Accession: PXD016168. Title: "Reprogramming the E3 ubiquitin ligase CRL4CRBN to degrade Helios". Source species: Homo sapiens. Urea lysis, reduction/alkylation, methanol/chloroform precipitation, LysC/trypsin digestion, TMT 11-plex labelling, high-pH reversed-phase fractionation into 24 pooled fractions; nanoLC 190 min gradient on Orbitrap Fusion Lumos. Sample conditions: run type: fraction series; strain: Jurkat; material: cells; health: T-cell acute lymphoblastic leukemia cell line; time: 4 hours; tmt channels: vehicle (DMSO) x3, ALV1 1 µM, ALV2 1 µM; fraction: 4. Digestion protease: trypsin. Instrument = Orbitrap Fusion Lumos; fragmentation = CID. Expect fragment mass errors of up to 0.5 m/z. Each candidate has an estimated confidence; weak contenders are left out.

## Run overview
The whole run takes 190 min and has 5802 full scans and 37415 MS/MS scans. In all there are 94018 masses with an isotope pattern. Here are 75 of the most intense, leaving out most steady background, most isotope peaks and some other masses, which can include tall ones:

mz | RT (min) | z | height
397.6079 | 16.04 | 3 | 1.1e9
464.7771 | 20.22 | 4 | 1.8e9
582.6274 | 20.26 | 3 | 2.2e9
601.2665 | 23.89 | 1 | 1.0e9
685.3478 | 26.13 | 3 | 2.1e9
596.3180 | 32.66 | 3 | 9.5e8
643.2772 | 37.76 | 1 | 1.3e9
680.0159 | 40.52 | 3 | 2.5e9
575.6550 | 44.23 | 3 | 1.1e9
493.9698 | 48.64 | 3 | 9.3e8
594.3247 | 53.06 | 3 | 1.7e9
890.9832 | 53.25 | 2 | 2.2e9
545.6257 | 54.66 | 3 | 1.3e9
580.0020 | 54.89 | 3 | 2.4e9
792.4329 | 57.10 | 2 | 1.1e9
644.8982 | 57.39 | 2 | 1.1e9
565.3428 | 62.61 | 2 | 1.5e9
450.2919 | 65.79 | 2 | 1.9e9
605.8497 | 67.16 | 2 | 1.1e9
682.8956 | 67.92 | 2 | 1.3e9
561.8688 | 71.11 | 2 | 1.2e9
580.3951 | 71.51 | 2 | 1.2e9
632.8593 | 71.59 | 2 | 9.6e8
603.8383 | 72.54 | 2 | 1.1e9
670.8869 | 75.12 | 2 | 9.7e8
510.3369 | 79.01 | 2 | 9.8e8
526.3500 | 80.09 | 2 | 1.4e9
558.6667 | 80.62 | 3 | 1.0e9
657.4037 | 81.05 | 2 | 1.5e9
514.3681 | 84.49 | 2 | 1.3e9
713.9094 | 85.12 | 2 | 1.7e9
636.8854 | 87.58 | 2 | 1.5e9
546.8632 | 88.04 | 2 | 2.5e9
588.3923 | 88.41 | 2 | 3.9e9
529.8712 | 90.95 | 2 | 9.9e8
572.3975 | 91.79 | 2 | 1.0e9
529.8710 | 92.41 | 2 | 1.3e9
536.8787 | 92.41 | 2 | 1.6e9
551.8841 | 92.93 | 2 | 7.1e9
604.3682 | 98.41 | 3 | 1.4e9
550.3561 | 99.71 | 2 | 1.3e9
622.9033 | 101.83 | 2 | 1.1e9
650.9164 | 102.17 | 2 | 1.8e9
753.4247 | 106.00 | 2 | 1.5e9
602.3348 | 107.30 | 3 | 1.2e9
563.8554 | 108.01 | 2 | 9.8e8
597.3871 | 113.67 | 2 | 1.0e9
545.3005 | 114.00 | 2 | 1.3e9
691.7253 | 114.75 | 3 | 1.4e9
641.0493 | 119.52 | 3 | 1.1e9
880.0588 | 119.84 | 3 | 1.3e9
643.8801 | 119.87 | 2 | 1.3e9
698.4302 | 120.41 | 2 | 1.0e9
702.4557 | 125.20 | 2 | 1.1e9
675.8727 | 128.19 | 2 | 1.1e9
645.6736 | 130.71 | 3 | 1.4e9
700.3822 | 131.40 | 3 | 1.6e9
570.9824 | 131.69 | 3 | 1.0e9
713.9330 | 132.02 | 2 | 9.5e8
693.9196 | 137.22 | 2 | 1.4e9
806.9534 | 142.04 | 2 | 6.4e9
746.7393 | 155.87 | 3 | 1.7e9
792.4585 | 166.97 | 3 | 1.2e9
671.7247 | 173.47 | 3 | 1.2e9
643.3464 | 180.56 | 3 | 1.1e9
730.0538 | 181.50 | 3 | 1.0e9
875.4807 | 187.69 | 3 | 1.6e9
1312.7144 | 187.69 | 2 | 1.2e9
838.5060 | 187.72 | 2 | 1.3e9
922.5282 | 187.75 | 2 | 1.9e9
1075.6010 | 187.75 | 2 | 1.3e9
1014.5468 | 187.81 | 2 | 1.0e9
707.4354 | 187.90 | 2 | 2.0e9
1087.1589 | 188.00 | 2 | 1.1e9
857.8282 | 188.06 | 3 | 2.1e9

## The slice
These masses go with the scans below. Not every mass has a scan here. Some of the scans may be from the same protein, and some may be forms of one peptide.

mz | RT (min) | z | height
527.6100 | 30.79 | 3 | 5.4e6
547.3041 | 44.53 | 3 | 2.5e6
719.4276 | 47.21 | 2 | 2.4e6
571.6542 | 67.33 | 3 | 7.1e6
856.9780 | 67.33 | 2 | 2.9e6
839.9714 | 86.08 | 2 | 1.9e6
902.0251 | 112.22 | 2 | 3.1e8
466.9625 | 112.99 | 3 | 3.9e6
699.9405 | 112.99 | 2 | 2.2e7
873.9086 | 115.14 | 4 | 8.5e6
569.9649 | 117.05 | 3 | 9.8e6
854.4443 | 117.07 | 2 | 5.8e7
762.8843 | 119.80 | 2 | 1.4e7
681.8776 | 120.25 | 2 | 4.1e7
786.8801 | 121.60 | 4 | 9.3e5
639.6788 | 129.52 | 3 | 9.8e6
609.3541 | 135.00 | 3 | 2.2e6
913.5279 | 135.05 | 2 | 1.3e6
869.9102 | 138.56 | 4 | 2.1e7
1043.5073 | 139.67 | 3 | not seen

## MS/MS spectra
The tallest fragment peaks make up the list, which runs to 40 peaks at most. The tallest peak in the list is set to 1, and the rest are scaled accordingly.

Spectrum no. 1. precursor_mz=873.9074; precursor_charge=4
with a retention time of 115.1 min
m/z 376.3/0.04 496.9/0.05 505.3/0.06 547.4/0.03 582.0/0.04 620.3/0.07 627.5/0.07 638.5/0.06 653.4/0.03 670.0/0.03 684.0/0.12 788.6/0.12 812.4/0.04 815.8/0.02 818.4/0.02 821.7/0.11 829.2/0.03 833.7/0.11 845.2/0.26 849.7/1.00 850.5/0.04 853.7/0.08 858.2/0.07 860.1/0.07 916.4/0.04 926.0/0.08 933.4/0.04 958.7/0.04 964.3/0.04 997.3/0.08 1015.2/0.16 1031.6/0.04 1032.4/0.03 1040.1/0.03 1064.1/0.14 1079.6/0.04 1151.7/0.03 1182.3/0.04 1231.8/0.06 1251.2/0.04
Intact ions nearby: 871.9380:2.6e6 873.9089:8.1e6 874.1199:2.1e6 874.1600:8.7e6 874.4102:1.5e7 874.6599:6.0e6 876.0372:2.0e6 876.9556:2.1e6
Ion assignments: 376.3 (y1) | 505.3 (y2) | 620.3 (y3) | 916.4 (y5) | 1031.6 (y6) | 1064.1 (y15(2+)) | 1251.2 (y18(2+)) | 653.4 (b3) | 496.9 (b6(2+)) | 547.4 (b7(2+)) | 627.5 (b8(2+)) | 684.0 (b9(2+)) | 1182.3 (b17(2+)) | 788.6 (b17(3+)) | 1231.8 (b18(2+)) | 821.7 (b18(3+)) | 997.3 (b22(3+)) | 818.4 (y5-H3PO4) | 933.4 (y6-H3PO4) | 1151.7 (y17-H3PO4(2+)) | 1015.2 (y15-H3PO4(2+) or y14(2+)) | 849.7 (parent-H3PO4(4+))
Assignment: [+229.1629]-LYFHSDTC[+57.0215]LPLRPQEM[+15.9949]EVDS[+79.9663]EDEK[+229.1629] [90%]
Protein: Polycomb protein SUZ12 (SUZ12, Q15022)

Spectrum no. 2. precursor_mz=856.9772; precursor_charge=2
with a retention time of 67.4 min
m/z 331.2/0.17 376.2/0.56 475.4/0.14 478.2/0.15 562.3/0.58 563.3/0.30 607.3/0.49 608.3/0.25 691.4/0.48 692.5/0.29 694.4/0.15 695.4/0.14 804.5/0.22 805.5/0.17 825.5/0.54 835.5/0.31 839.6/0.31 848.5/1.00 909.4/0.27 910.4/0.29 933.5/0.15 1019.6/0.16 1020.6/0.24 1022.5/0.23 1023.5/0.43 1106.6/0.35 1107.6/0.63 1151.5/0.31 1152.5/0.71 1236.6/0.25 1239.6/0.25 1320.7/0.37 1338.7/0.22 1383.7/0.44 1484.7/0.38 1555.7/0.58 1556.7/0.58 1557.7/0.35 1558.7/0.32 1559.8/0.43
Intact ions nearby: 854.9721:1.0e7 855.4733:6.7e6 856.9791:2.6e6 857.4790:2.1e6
Ion assignments: 376.2 (y1) | 475.4 (y2) | 562.3 (y3) | 691.4 (y4) | 804.5 (y5) | 1019.6 (y7) | 1106.6 (y8) | 331.2 (b1) | 478.2 (b2) | 607.3 (b3) | 694.4 (b4) | 909.4 (b6) | 1022.5 (b7) | 1151.5 (b8) | 1320.7 (b10-NH3) | 608.3 (b3 isotope)
Assignment: [+229.1629]-TFESSQIESVK[+229.1629] [99%]
Protein: Zinc finger CCCH domain-containing protein 13 (ZC3H13, Q5T200)

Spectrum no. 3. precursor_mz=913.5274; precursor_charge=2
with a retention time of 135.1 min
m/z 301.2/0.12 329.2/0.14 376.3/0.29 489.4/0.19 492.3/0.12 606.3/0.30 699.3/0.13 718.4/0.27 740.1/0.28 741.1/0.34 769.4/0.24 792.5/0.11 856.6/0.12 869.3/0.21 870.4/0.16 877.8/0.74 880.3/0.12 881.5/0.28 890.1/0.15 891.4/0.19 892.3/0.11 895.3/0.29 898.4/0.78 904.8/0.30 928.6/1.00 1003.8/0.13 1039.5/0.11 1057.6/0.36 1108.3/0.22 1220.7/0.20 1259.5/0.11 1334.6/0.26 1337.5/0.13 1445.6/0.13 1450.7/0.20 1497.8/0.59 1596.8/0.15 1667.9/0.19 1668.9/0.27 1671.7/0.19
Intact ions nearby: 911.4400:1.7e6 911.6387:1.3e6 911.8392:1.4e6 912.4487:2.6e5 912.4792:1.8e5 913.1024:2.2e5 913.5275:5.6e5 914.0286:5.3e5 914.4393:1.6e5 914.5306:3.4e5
Ion assignments: 376.3 (y1) | 489.4 (y2) | 718.4 (y4) | 928.6 (y6) | 1057.6 (y7) | 1220.7 (y8) | 1334.6 (y9) | 1497.8 (y10) | 329.2 (b1) | 492.3 (b2) | 606.3 (b3) | 769.4 (b4) | 898.4 (b5) | 1337.5 (b9) | 1450.7 (b10) | 1039.5 (y7-H2O) | 881.5 (b5-NH3) | 301.2 (a1) | 904.8 (parent-H2O(2+))
Assignment: [+229.1629]-VYNYEPLTQLK[+229.1629] [99%]
Protein: DNA helicase MCM8 (MCM8, Q9UJA3)

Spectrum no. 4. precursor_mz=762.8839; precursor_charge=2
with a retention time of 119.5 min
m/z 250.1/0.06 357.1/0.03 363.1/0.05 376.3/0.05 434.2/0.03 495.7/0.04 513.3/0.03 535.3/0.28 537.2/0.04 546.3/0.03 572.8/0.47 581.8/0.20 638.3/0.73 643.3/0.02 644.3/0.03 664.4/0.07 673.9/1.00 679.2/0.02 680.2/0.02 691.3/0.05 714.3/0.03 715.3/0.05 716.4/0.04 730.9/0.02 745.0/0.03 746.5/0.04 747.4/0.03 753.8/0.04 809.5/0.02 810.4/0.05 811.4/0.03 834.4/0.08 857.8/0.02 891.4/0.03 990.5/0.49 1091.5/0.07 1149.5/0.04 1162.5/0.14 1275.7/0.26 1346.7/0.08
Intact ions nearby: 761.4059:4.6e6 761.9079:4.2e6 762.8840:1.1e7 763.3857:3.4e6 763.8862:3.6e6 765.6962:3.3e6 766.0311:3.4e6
Ion assignments: 250.1 (y2) | 363.1 (y3) | 434.2 (y4) | 691.3 (y7) | 990.5 (y10) | 664.4 (b4) | 834.4 (b6) | 891.4 (b7) | 1091.5 (b9) | 1162.5 (b10) | 1275.7 (b11) | 1346.7 (b12) | 376.3 (a2) | 535.3 (y5 or b3) | 753.8 (parent-H2O(2+))
Assignment: [+229.1629]-SSMEVAGVTALAC[+57.0215] [99%]
Protein: 26S proteasome non-ATPase regulatory subunit 2 (PSMD2, Q13200)

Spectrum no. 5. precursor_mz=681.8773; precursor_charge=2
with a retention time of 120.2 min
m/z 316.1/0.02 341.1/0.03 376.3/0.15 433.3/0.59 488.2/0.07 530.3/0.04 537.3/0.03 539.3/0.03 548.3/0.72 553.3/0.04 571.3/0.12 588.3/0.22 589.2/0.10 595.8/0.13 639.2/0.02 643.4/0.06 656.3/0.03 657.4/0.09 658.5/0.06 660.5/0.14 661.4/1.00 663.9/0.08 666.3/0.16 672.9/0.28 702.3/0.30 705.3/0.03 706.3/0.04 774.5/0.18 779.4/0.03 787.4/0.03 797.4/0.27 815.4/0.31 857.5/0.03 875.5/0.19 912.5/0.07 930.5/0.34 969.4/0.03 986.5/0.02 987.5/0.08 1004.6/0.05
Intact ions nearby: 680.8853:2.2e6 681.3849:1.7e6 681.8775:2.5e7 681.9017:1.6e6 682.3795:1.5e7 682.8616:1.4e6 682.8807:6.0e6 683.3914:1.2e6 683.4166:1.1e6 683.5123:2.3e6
Ion assignments: 376.3 (y1) | 433.3 (y2) | 548.3 (y3) | 661.4 (y4) | 774.5 (y5) | 875.5 (y6) | 1004.6 (y7) | 595.8 (y8(2+)) | 488.2 (b4) | 702.3 (b6) | 815.4 (b7) | 930.5 (b8) | 987.5 (b9) | 530.3 (y3-H2O) | 643.4 (y4-H2O) | 857.5 (y6-H2O) | 986.5 (y7-H2O) | 341.1 (b3-H2O) | 571.3 (b5-H2O) | 797.4 (b7-H2O) | 912.5 (b8-H2O) | 969.4 (b9-H2O) | 787.4 (a7) | 672.9 (parent-H2O(2+))
Assignment: ATWETILDGK[+229.1629] [99%]
Protein: Polycomb protein SUZ12 (SUZ12, Q15022)

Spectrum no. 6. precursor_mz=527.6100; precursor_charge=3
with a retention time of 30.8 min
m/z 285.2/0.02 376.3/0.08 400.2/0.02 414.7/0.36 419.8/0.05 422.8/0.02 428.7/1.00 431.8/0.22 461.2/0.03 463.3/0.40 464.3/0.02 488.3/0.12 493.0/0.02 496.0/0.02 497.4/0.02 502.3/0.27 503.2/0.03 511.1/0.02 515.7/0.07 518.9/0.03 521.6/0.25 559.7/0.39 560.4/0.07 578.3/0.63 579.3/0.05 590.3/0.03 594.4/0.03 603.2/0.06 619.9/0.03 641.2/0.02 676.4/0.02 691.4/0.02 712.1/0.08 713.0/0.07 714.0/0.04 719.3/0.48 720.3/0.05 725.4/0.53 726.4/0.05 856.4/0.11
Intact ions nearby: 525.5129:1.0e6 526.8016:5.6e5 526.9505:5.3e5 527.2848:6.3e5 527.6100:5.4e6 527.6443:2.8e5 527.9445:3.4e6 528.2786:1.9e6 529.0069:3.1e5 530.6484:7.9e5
Ion assignments: 376.3 (y1) | 463.3 (y2) | 578.3 (y3) | 725.4 (y4) | 431.8 (y5(2+)) | 619.9 (y8(2+)) | 590.3 (b3) | 719.3 (b4) | 856.4 (b5) | 428.7 (b5(2+)) | 502.3 (b6(2+)) | 559.7 (b7(2+)) | 560.4 (y3-H2O) | 521.6 (parent-H2O(3+)) | 464.3 (y2 isotope) | 579.3 (y3 isotope) | 720.3 (b4 isotope) | 726.4 (y4 isotope)
Assignment: [+229.1629]-IC[+57.0215]SEHFDSK[+229.1629] [99%]
Protein: 26S proteasome non-ATPase regulatory subunit 2 (PSMD2, Q13200)

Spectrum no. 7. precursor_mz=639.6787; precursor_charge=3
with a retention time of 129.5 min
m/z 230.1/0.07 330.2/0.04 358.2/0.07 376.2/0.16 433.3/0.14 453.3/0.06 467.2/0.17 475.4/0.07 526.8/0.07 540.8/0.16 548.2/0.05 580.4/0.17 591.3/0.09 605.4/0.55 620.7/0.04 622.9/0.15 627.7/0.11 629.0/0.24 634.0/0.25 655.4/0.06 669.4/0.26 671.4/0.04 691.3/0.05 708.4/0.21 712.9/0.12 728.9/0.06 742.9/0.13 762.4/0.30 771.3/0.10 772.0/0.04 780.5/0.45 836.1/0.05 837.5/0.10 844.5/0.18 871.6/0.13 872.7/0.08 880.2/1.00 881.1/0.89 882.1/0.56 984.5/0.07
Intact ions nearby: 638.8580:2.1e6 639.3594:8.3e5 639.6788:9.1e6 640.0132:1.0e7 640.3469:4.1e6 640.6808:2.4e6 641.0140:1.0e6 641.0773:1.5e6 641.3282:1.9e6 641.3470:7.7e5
Ion assignments: no ion series assigned
Assignment: unidentified

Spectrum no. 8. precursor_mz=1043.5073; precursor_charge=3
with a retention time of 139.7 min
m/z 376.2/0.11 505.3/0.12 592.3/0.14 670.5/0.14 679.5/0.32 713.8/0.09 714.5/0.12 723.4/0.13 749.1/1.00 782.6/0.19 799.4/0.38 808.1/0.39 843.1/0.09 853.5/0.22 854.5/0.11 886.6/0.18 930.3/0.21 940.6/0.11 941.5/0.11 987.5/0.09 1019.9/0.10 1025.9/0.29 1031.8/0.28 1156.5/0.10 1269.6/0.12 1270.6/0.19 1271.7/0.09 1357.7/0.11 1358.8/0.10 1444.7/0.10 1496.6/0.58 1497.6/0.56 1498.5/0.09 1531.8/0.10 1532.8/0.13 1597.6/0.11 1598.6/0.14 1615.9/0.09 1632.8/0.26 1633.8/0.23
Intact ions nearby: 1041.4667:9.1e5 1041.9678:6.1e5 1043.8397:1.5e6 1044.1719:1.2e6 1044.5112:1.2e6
Ion assignments: 376.2 (y1) | 505.3 (y2) | 592.3 (y3) | 723.4 (y4) | 1496.6 (y10) | 749.1 (y10(2+)) | 1597.6 (y11) | 799.4 (y11(2+)) | 843.1 (y12(2+)) | 886.6 (y13(2+)) | 782.6 (b6) | 853.5 (b7) | 940.6 (b8) | 1156.5 (b10) | 1357.7 (b12) | 679.5 (b12(2+)) | 1444.7 (b13) | 1531.8 (b14) | 1632.8 (b15) | 670.5 (b12-H2O(2+)) | 713.8 (b13-H2O(2+)) | 808.1 (b15-H2O(2+)) | 930.3 (y14(2+) or b17(2+)) | 1270.6 (y8 or b11) | 854.5 (b7 isotope) | 1358.8 (b12 isotope) | 1497.6 (y10 isotope) | 1633.8 (b15 isotope)
Assignment: [+229.1629]-LAALALASSENSSSTPEEC[+57.0215]EEMSEK[+229.1629] [99%]
Protein: Nucleolar protein 56 (NOP56, O00567)

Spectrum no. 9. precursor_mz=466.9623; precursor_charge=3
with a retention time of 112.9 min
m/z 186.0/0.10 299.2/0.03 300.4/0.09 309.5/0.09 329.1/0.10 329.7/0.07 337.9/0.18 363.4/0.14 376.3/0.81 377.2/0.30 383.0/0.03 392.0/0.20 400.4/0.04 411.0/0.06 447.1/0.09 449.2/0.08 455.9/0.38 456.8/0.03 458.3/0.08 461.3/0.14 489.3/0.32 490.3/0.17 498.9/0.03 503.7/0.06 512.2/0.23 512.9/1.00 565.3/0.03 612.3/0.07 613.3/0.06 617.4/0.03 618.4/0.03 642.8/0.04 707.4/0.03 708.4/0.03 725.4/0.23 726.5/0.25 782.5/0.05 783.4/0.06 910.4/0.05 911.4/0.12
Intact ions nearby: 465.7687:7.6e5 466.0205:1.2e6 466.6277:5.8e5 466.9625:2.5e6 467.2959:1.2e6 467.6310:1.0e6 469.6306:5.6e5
Ion assignments: 376.3 (y1) | 489.3 (y2) | 617.4 (y3) | 309.5 (y3(2+)) | 337.9 (y4(2+)) | 612.3 (b4) | 725.4 (b5) | 363.4 (b5(2+)) | 782.5 (b6) | 392.0 (b6(2+)) | 910.4 (b7) | 455.9 (b7(2+)) | 512.2 (b8(2+)) | 707.4 (b5-H2O) | 461.3 (parent-H2O(3+)) | 377.2 (y1 isotope)
Assignment: [+229.1629]-LPDGIGQLK[+229.1629] [99%]
Protein: Protein scribble homolog (SCRIB, Q14160)

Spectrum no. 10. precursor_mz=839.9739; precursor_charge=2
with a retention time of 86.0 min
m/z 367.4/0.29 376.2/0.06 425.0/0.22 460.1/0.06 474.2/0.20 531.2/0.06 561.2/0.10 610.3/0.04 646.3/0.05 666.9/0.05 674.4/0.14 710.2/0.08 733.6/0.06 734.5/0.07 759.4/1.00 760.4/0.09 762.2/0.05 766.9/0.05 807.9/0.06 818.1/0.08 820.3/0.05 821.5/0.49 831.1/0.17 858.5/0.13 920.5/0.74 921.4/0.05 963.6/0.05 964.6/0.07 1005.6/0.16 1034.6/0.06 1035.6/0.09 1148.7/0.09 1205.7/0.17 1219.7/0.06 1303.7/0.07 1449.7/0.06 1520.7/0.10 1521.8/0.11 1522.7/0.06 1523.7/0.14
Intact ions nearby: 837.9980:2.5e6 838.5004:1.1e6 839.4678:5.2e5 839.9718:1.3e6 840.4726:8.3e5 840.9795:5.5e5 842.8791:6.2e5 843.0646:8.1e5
Ion assignments: 376.2 (y1) | 759.4 (y5) | 858.5 (y6) | 1005.6 (y7) | 1205.7 (y9) | 474.2 (b2) | 561.2 (b3) | 674.4 (b4) | 821.5 (b5) | 920.5 (b6) | 646.3 (a4) | 831.1 (parent-H2O(2+)) | 760.4 (y5 isotope) | 921.4 (b6 isotope)
Assignment: [+229.1629]-EDSIFVPGTQK[+229.1629] [99%]
Protein: tRNA-specific adenosine deaminase 1 (ADAT1, Q9BUB4)

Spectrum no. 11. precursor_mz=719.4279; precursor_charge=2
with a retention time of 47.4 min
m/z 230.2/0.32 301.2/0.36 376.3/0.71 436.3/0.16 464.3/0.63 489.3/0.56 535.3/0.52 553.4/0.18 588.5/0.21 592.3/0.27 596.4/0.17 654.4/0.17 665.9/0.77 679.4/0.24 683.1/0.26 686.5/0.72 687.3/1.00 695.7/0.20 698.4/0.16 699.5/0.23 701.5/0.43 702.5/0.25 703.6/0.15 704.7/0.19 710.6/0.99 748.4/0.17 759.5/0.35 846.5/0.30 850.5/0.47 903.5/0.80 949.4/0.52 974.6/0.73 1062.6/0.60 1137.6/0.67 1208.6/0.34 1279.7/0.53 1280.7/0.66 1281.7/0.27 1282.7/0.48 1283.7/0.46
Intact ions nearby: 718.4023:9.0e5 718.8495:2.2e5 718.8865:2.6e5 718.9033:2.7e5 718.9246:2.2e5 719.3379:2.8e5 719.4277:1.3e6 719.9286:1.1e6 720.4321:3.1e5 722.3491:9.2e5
Ion assignments: 376.3 (y1) | 489.3 (y2) | 588.5 (y3) | 702.5 (y4) | 759.5 (y5) | 846.5 (y6) | 903.5 (y7) | 974.6 (y8) | 1137.6 (y9) | 301.2 (b1) | 464.3 (b2) | 535.3 (b3) | 592.3 (b4) | 679.4 (b5) | 850.5 (b7) | 949.4 (b8) | 1062.6 (b9) | 436.3 (a2) | 710.6 (parent-H2O(2+)) | 703.6 (y4 isotope)
Assignment: [+229.1629]-AYAGSGNVLK[+229.1629] [99%]
Protein: 26S proteasome non-ATPase regulatory subunit 2 (PSMD2, Q13200)

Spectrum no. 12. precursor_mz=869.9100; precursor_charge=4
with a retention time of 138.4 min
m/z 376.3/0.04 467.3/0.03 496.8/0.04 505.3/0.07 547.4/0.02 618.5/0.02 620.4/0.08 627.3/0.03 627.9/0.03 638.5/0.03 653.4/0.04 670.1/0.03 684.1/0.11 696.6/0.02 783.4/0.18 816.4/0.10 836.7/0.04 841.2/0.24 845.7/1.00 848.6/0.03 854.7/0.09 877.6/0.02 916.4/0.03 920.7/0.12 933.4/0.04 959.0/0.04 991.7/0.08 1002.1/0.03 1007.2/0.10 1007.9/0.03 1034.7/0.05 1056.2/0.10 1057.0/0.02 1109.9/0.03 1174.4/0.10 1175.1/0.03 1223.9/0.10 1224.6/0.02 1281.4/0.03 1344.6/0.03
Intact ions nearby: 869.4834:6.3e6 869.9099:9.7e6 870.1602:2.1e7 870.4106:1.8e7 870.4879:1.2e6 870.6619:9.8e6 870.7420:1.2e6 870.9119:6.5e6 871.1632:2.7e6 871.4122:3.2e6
Against scan 1, this peptide measures about 15.99 Da lighter. Shared peaks include scan 1's b6(2+), b7(2+), b8(2+), b9(2+), y1, y2, y3 and y5. Shifted by that mass, divided by the ion's charge: that scan's b17(2+) to 1174.4, b17(3+) to 783.4, b18(2+) to 1223.9, b18(3+) to 816.4, y15(2+) to 1056.2.
Ion assignments: 376.3 (y1) | 505.3 (y2) | 620.4 (y3) | 916.4 (y5) | 1056.2 (y15(2+)) | 653.4 (b3) | 496.8 (b6(2+)) | 547.4 (b7(2+)) | 627.3 (b8(2+)) | 684.1 (b9(2+)) | 1174.4 (b17(2+)) | 783.4 (b17(3+)) | 1223.9 (b18(2+)) | 816.4 (b18(3+)) | 1281.4 (b19(2+)) | 854.7 (b19(3+)) | 933.4 (y6-H3PO4) | 467.3 (y6-H3PO4(2+)) | 1007.2 (y15-H3PO4(2+)) | 920.7 (b21-H3PO4(3+)) | 845.7 (parent-H3PO4(4+))
Assignment: [+229.1629]-LYFHSDTC[+57.0215]LPLRPQEMEVDS[+79.9663]EDEK[+229.1629] [95%]
Protein: Polycomb protein SUZ12 (SUZ12, Q15022)

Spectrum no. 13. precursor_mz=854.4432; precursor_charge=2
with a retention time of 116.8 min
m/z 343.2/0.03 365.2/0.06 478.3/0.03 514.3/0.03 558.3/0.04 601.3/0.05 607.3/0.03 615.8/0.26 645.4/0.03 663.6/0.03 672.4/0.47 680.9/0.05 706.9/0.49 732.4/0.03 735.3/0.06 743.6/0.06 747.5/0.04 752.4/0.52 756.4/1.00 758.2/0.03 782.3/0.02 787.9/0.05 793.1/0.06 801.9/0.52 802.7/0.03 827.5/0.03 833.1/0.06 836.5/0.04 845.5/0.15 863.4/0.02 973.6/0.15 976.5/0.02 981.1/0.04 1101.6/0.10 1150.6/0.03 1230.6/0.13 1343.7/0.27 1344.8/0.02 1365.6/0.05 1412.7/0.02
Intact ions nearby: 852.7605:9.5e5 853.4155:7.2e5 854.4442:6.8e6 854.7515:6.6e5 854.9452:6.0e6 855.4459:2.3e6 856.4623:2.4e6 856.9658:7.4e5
Ion assignments: 365.2 (y3) | 478.3 (y4) | 607.3 (y5) | 735.3 (y6) | 863.4 (y7) | 976.5 (y8) | 1150.6 (y10) | 1365.6 (y12) | 343.2 (b1) | 558.3 (b3) | 645.4 (b4) | 732.4 (b5) | 973.6 (b7) | 1101.6 (b8) | 1230.6 (b9) | 1343.7 (b10) | 827.5 (b6-H2O) | 1344.8 (b10 isotope)
Assignment: [+229.1629]-LSQSSIQQELC[+57.0215]VS [99%]
Protein: Zinc finger CCCH domain-containing protein 13 (ZC3H13, Q5T200)

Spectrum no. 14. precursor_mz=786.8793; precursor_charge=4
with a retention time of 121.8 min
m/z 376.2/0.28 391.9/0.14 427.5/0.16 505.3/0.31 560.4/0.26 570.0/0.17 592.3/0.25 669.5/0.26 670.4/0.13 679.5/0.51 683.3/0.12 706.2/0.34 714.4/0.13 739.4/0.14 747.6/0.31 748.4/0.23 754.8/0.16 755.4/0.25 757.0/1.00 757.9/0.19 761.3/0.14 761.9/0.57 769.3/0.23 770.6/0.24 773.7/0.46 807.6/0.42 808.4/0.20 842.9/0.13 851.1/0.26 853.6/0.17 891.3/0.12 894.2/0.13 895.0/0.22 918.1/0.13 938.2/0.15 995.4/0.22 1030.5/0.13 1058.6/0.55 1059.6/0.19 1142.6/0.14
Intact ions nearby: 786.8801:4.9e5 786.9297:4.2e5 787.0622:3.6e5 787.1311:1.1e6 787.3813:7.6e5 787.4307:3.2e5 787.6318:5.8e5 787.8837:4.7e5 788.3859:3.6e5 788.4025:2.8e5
Relative to scan 8, the neutral mass is about 15.99 Da heavier. The peaks in common include that scan's b7, b12(2+), y1, y2 and y3. Moved by the same mass, divided by the ion's charge: scan 8's y4 to 739.4, y10(2+) to 757.0, y11(2+) to 807.6, y12(2+) to 851.1.
Ion assignments: 376.2 (y1) | 505.3 (y2) | 592.3 (y3) | 739.4 (y4) | 757.0 (y10(2+)) | 807.6 (y11(2+)) | 851.1 (y12(2+)) | 938.2 (y14(2+)) | 669.5 (b5) | 853.6 (b7) | 427.5 (b7(2+)) | 679.5 (b12(2+)) | 670.4 (b5 isotope)
Assignment: [+229.1629]-LAALALASSENSSSTPEEC[+57.0215]EEM[+15.9949]SEK[+229.1629] [99%]
Protein: Nucleolar protein 56 (NOP56, O00567)

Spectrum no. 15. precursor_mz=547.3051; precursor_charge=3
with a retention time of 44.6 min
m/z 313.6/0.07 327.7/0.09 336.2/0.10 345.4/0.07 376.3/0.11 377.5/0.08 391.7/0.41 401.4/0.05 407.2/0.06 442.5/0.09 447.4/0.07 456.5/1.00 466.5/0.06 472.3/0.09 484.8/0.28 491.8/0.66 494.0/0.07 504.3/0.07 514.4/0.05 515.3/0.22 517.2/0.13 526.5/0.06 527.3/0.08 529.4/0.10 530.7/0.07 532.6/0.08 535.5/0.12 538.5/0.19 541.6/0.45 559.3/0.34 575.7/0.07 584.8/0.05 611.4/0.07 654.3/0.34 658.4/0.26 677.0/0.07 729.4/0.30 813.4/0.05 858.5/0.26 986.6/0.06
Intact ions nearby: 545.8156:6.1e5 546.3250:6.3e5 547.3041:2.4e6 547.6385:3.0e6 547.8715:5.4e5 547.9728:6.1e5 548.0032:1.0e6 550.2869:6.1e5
Ion assignments: 472.3 (y4) | 559.3 (y5) | 658.4 (y6) | 729.4 (y7) | 858.5 (y8) | 986.6 (y9) | 494.0 (y9(2+)) | 517.2 (b3) | 654.3 (b4) | 327.7 (b4(2+)) | 391.7 (b5(2+)) | 456.5 (b6(2+)) | 491.8 (b7(2+)) | 584.8 (b9(2+)) | 677.0 (b11(2+)) | 484.8 (y9-H2O(2+)) | 611.4 (b10-H2O(2+))
Assignment: [+229.1629]-DATHQEAVSALLR [99%]
Protein: Protein scribble homolog (SCRIB, Q14160)

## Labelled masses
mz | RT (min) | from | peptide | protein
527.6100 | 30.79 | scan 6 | [+229.1629]-IC[+57.0215]SEHFDSK[+229.1629] | PSMD2
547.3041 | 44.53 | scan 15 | [+229.1629]-DATHQEAVSALLR | SCRIB
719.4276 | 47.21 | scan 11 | [+229.1629]-AYAGSGNVLK[+229.1629] | PSMD2
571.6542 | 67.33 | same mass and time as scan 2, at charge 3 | [+229.1629]-TFESSQIESVK[+229.1629] | ZC3H13
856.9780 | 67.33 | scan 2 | [+229.1629]-TFESSQIESVK[+229.1629] | ZC3H13
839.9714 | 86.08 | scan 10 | [+229.1629]-EDSIFVPGTQK[+229.1629] | ADAT1
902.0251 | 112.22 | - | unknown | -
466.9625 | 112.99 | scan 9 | [+229.1629]-LPDGIGQLK[+229.1629] | SCRIB
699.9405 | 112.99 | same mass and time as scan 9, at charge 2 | [+229.1629]-LPDGIGQLK[+229.1629] | SCRIB
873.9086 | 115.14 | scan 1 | [+229.1629]-LYFHSDTC[+57.0215]LPLRPQEM[+15.9949]EVDS[+79.9663]EDEK[+229.1629] | SUZ12
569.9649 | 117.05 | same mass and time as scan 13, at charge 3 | [+229.1629]-LSQSSIQQELC[+57.0215]VS | ZC3H13
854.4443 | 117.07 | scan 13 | [+229.1629]-LSQSSIQQELC[+57.0215]VS | ZC3H13
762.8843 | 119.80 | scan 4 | [+229.1629]-SSMEVAGVTALAC[+57.0215] | PSMD2
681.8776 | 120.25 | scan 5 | ATWETILDGK[+229.1629] | SUZ12
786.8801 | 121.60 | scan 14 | [+229.1629]-LAALALASSENSSSTPEEC[+57.0215]EEM[+15.9949]SEK[+229.1629] | NOP56
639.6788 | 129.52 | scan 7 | unknown | -
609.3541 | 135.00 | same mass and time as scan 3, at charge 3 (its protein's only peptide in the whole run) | [+229.1629]-VYNYEPLTQLK[+229.1629] | MCM8 (rests on one peptide)
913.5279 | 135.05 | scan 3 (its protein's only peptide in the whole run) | [+229.1629]-VYNYEPLTQLK[+229.1629] | MCM8 (rests on one peptide)
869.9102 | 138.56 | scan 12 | [+229.1629]-LYFHSDTC[+57.0215]LPLRPQEMEVDS[+79.9663]EDEK[+229.1629] | SUZ12
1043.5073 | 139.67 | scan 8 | [+229.1629]-LAALALASSENSSSTPEEC[+57.0215]EEMSEK[+229.1629] | NOP56

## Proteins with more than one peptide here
- Scans 1, 5 and 12: 2 peptides of Polycomb protein SUZ12 (SUZ12, Q15022). These scans cover residues 332-341 and 564-587 of its 739 residues.
- Scans 2 and 13: 2 peptides of Zinc finger CCCH domain-containing protein 13 (ZC3H13, Q5T200). These scans cover residues 1378-1388 and 1656-1668 of its 1668 residues.
- Scans 4, 6 and 11: 3 peptides of 26S proteasome non-ATPase regulatory subunit 2 (PSMD2, Q13200). These scans cover residues 510-522, 599-608 and 615-623 of its 908 residues.
- Scans 9 and 15: 2 peptides of Protein scribble homolog (SCRIB, Q14160). These scans cover residues 258-266 and 1068-1080 of its 1655 residues.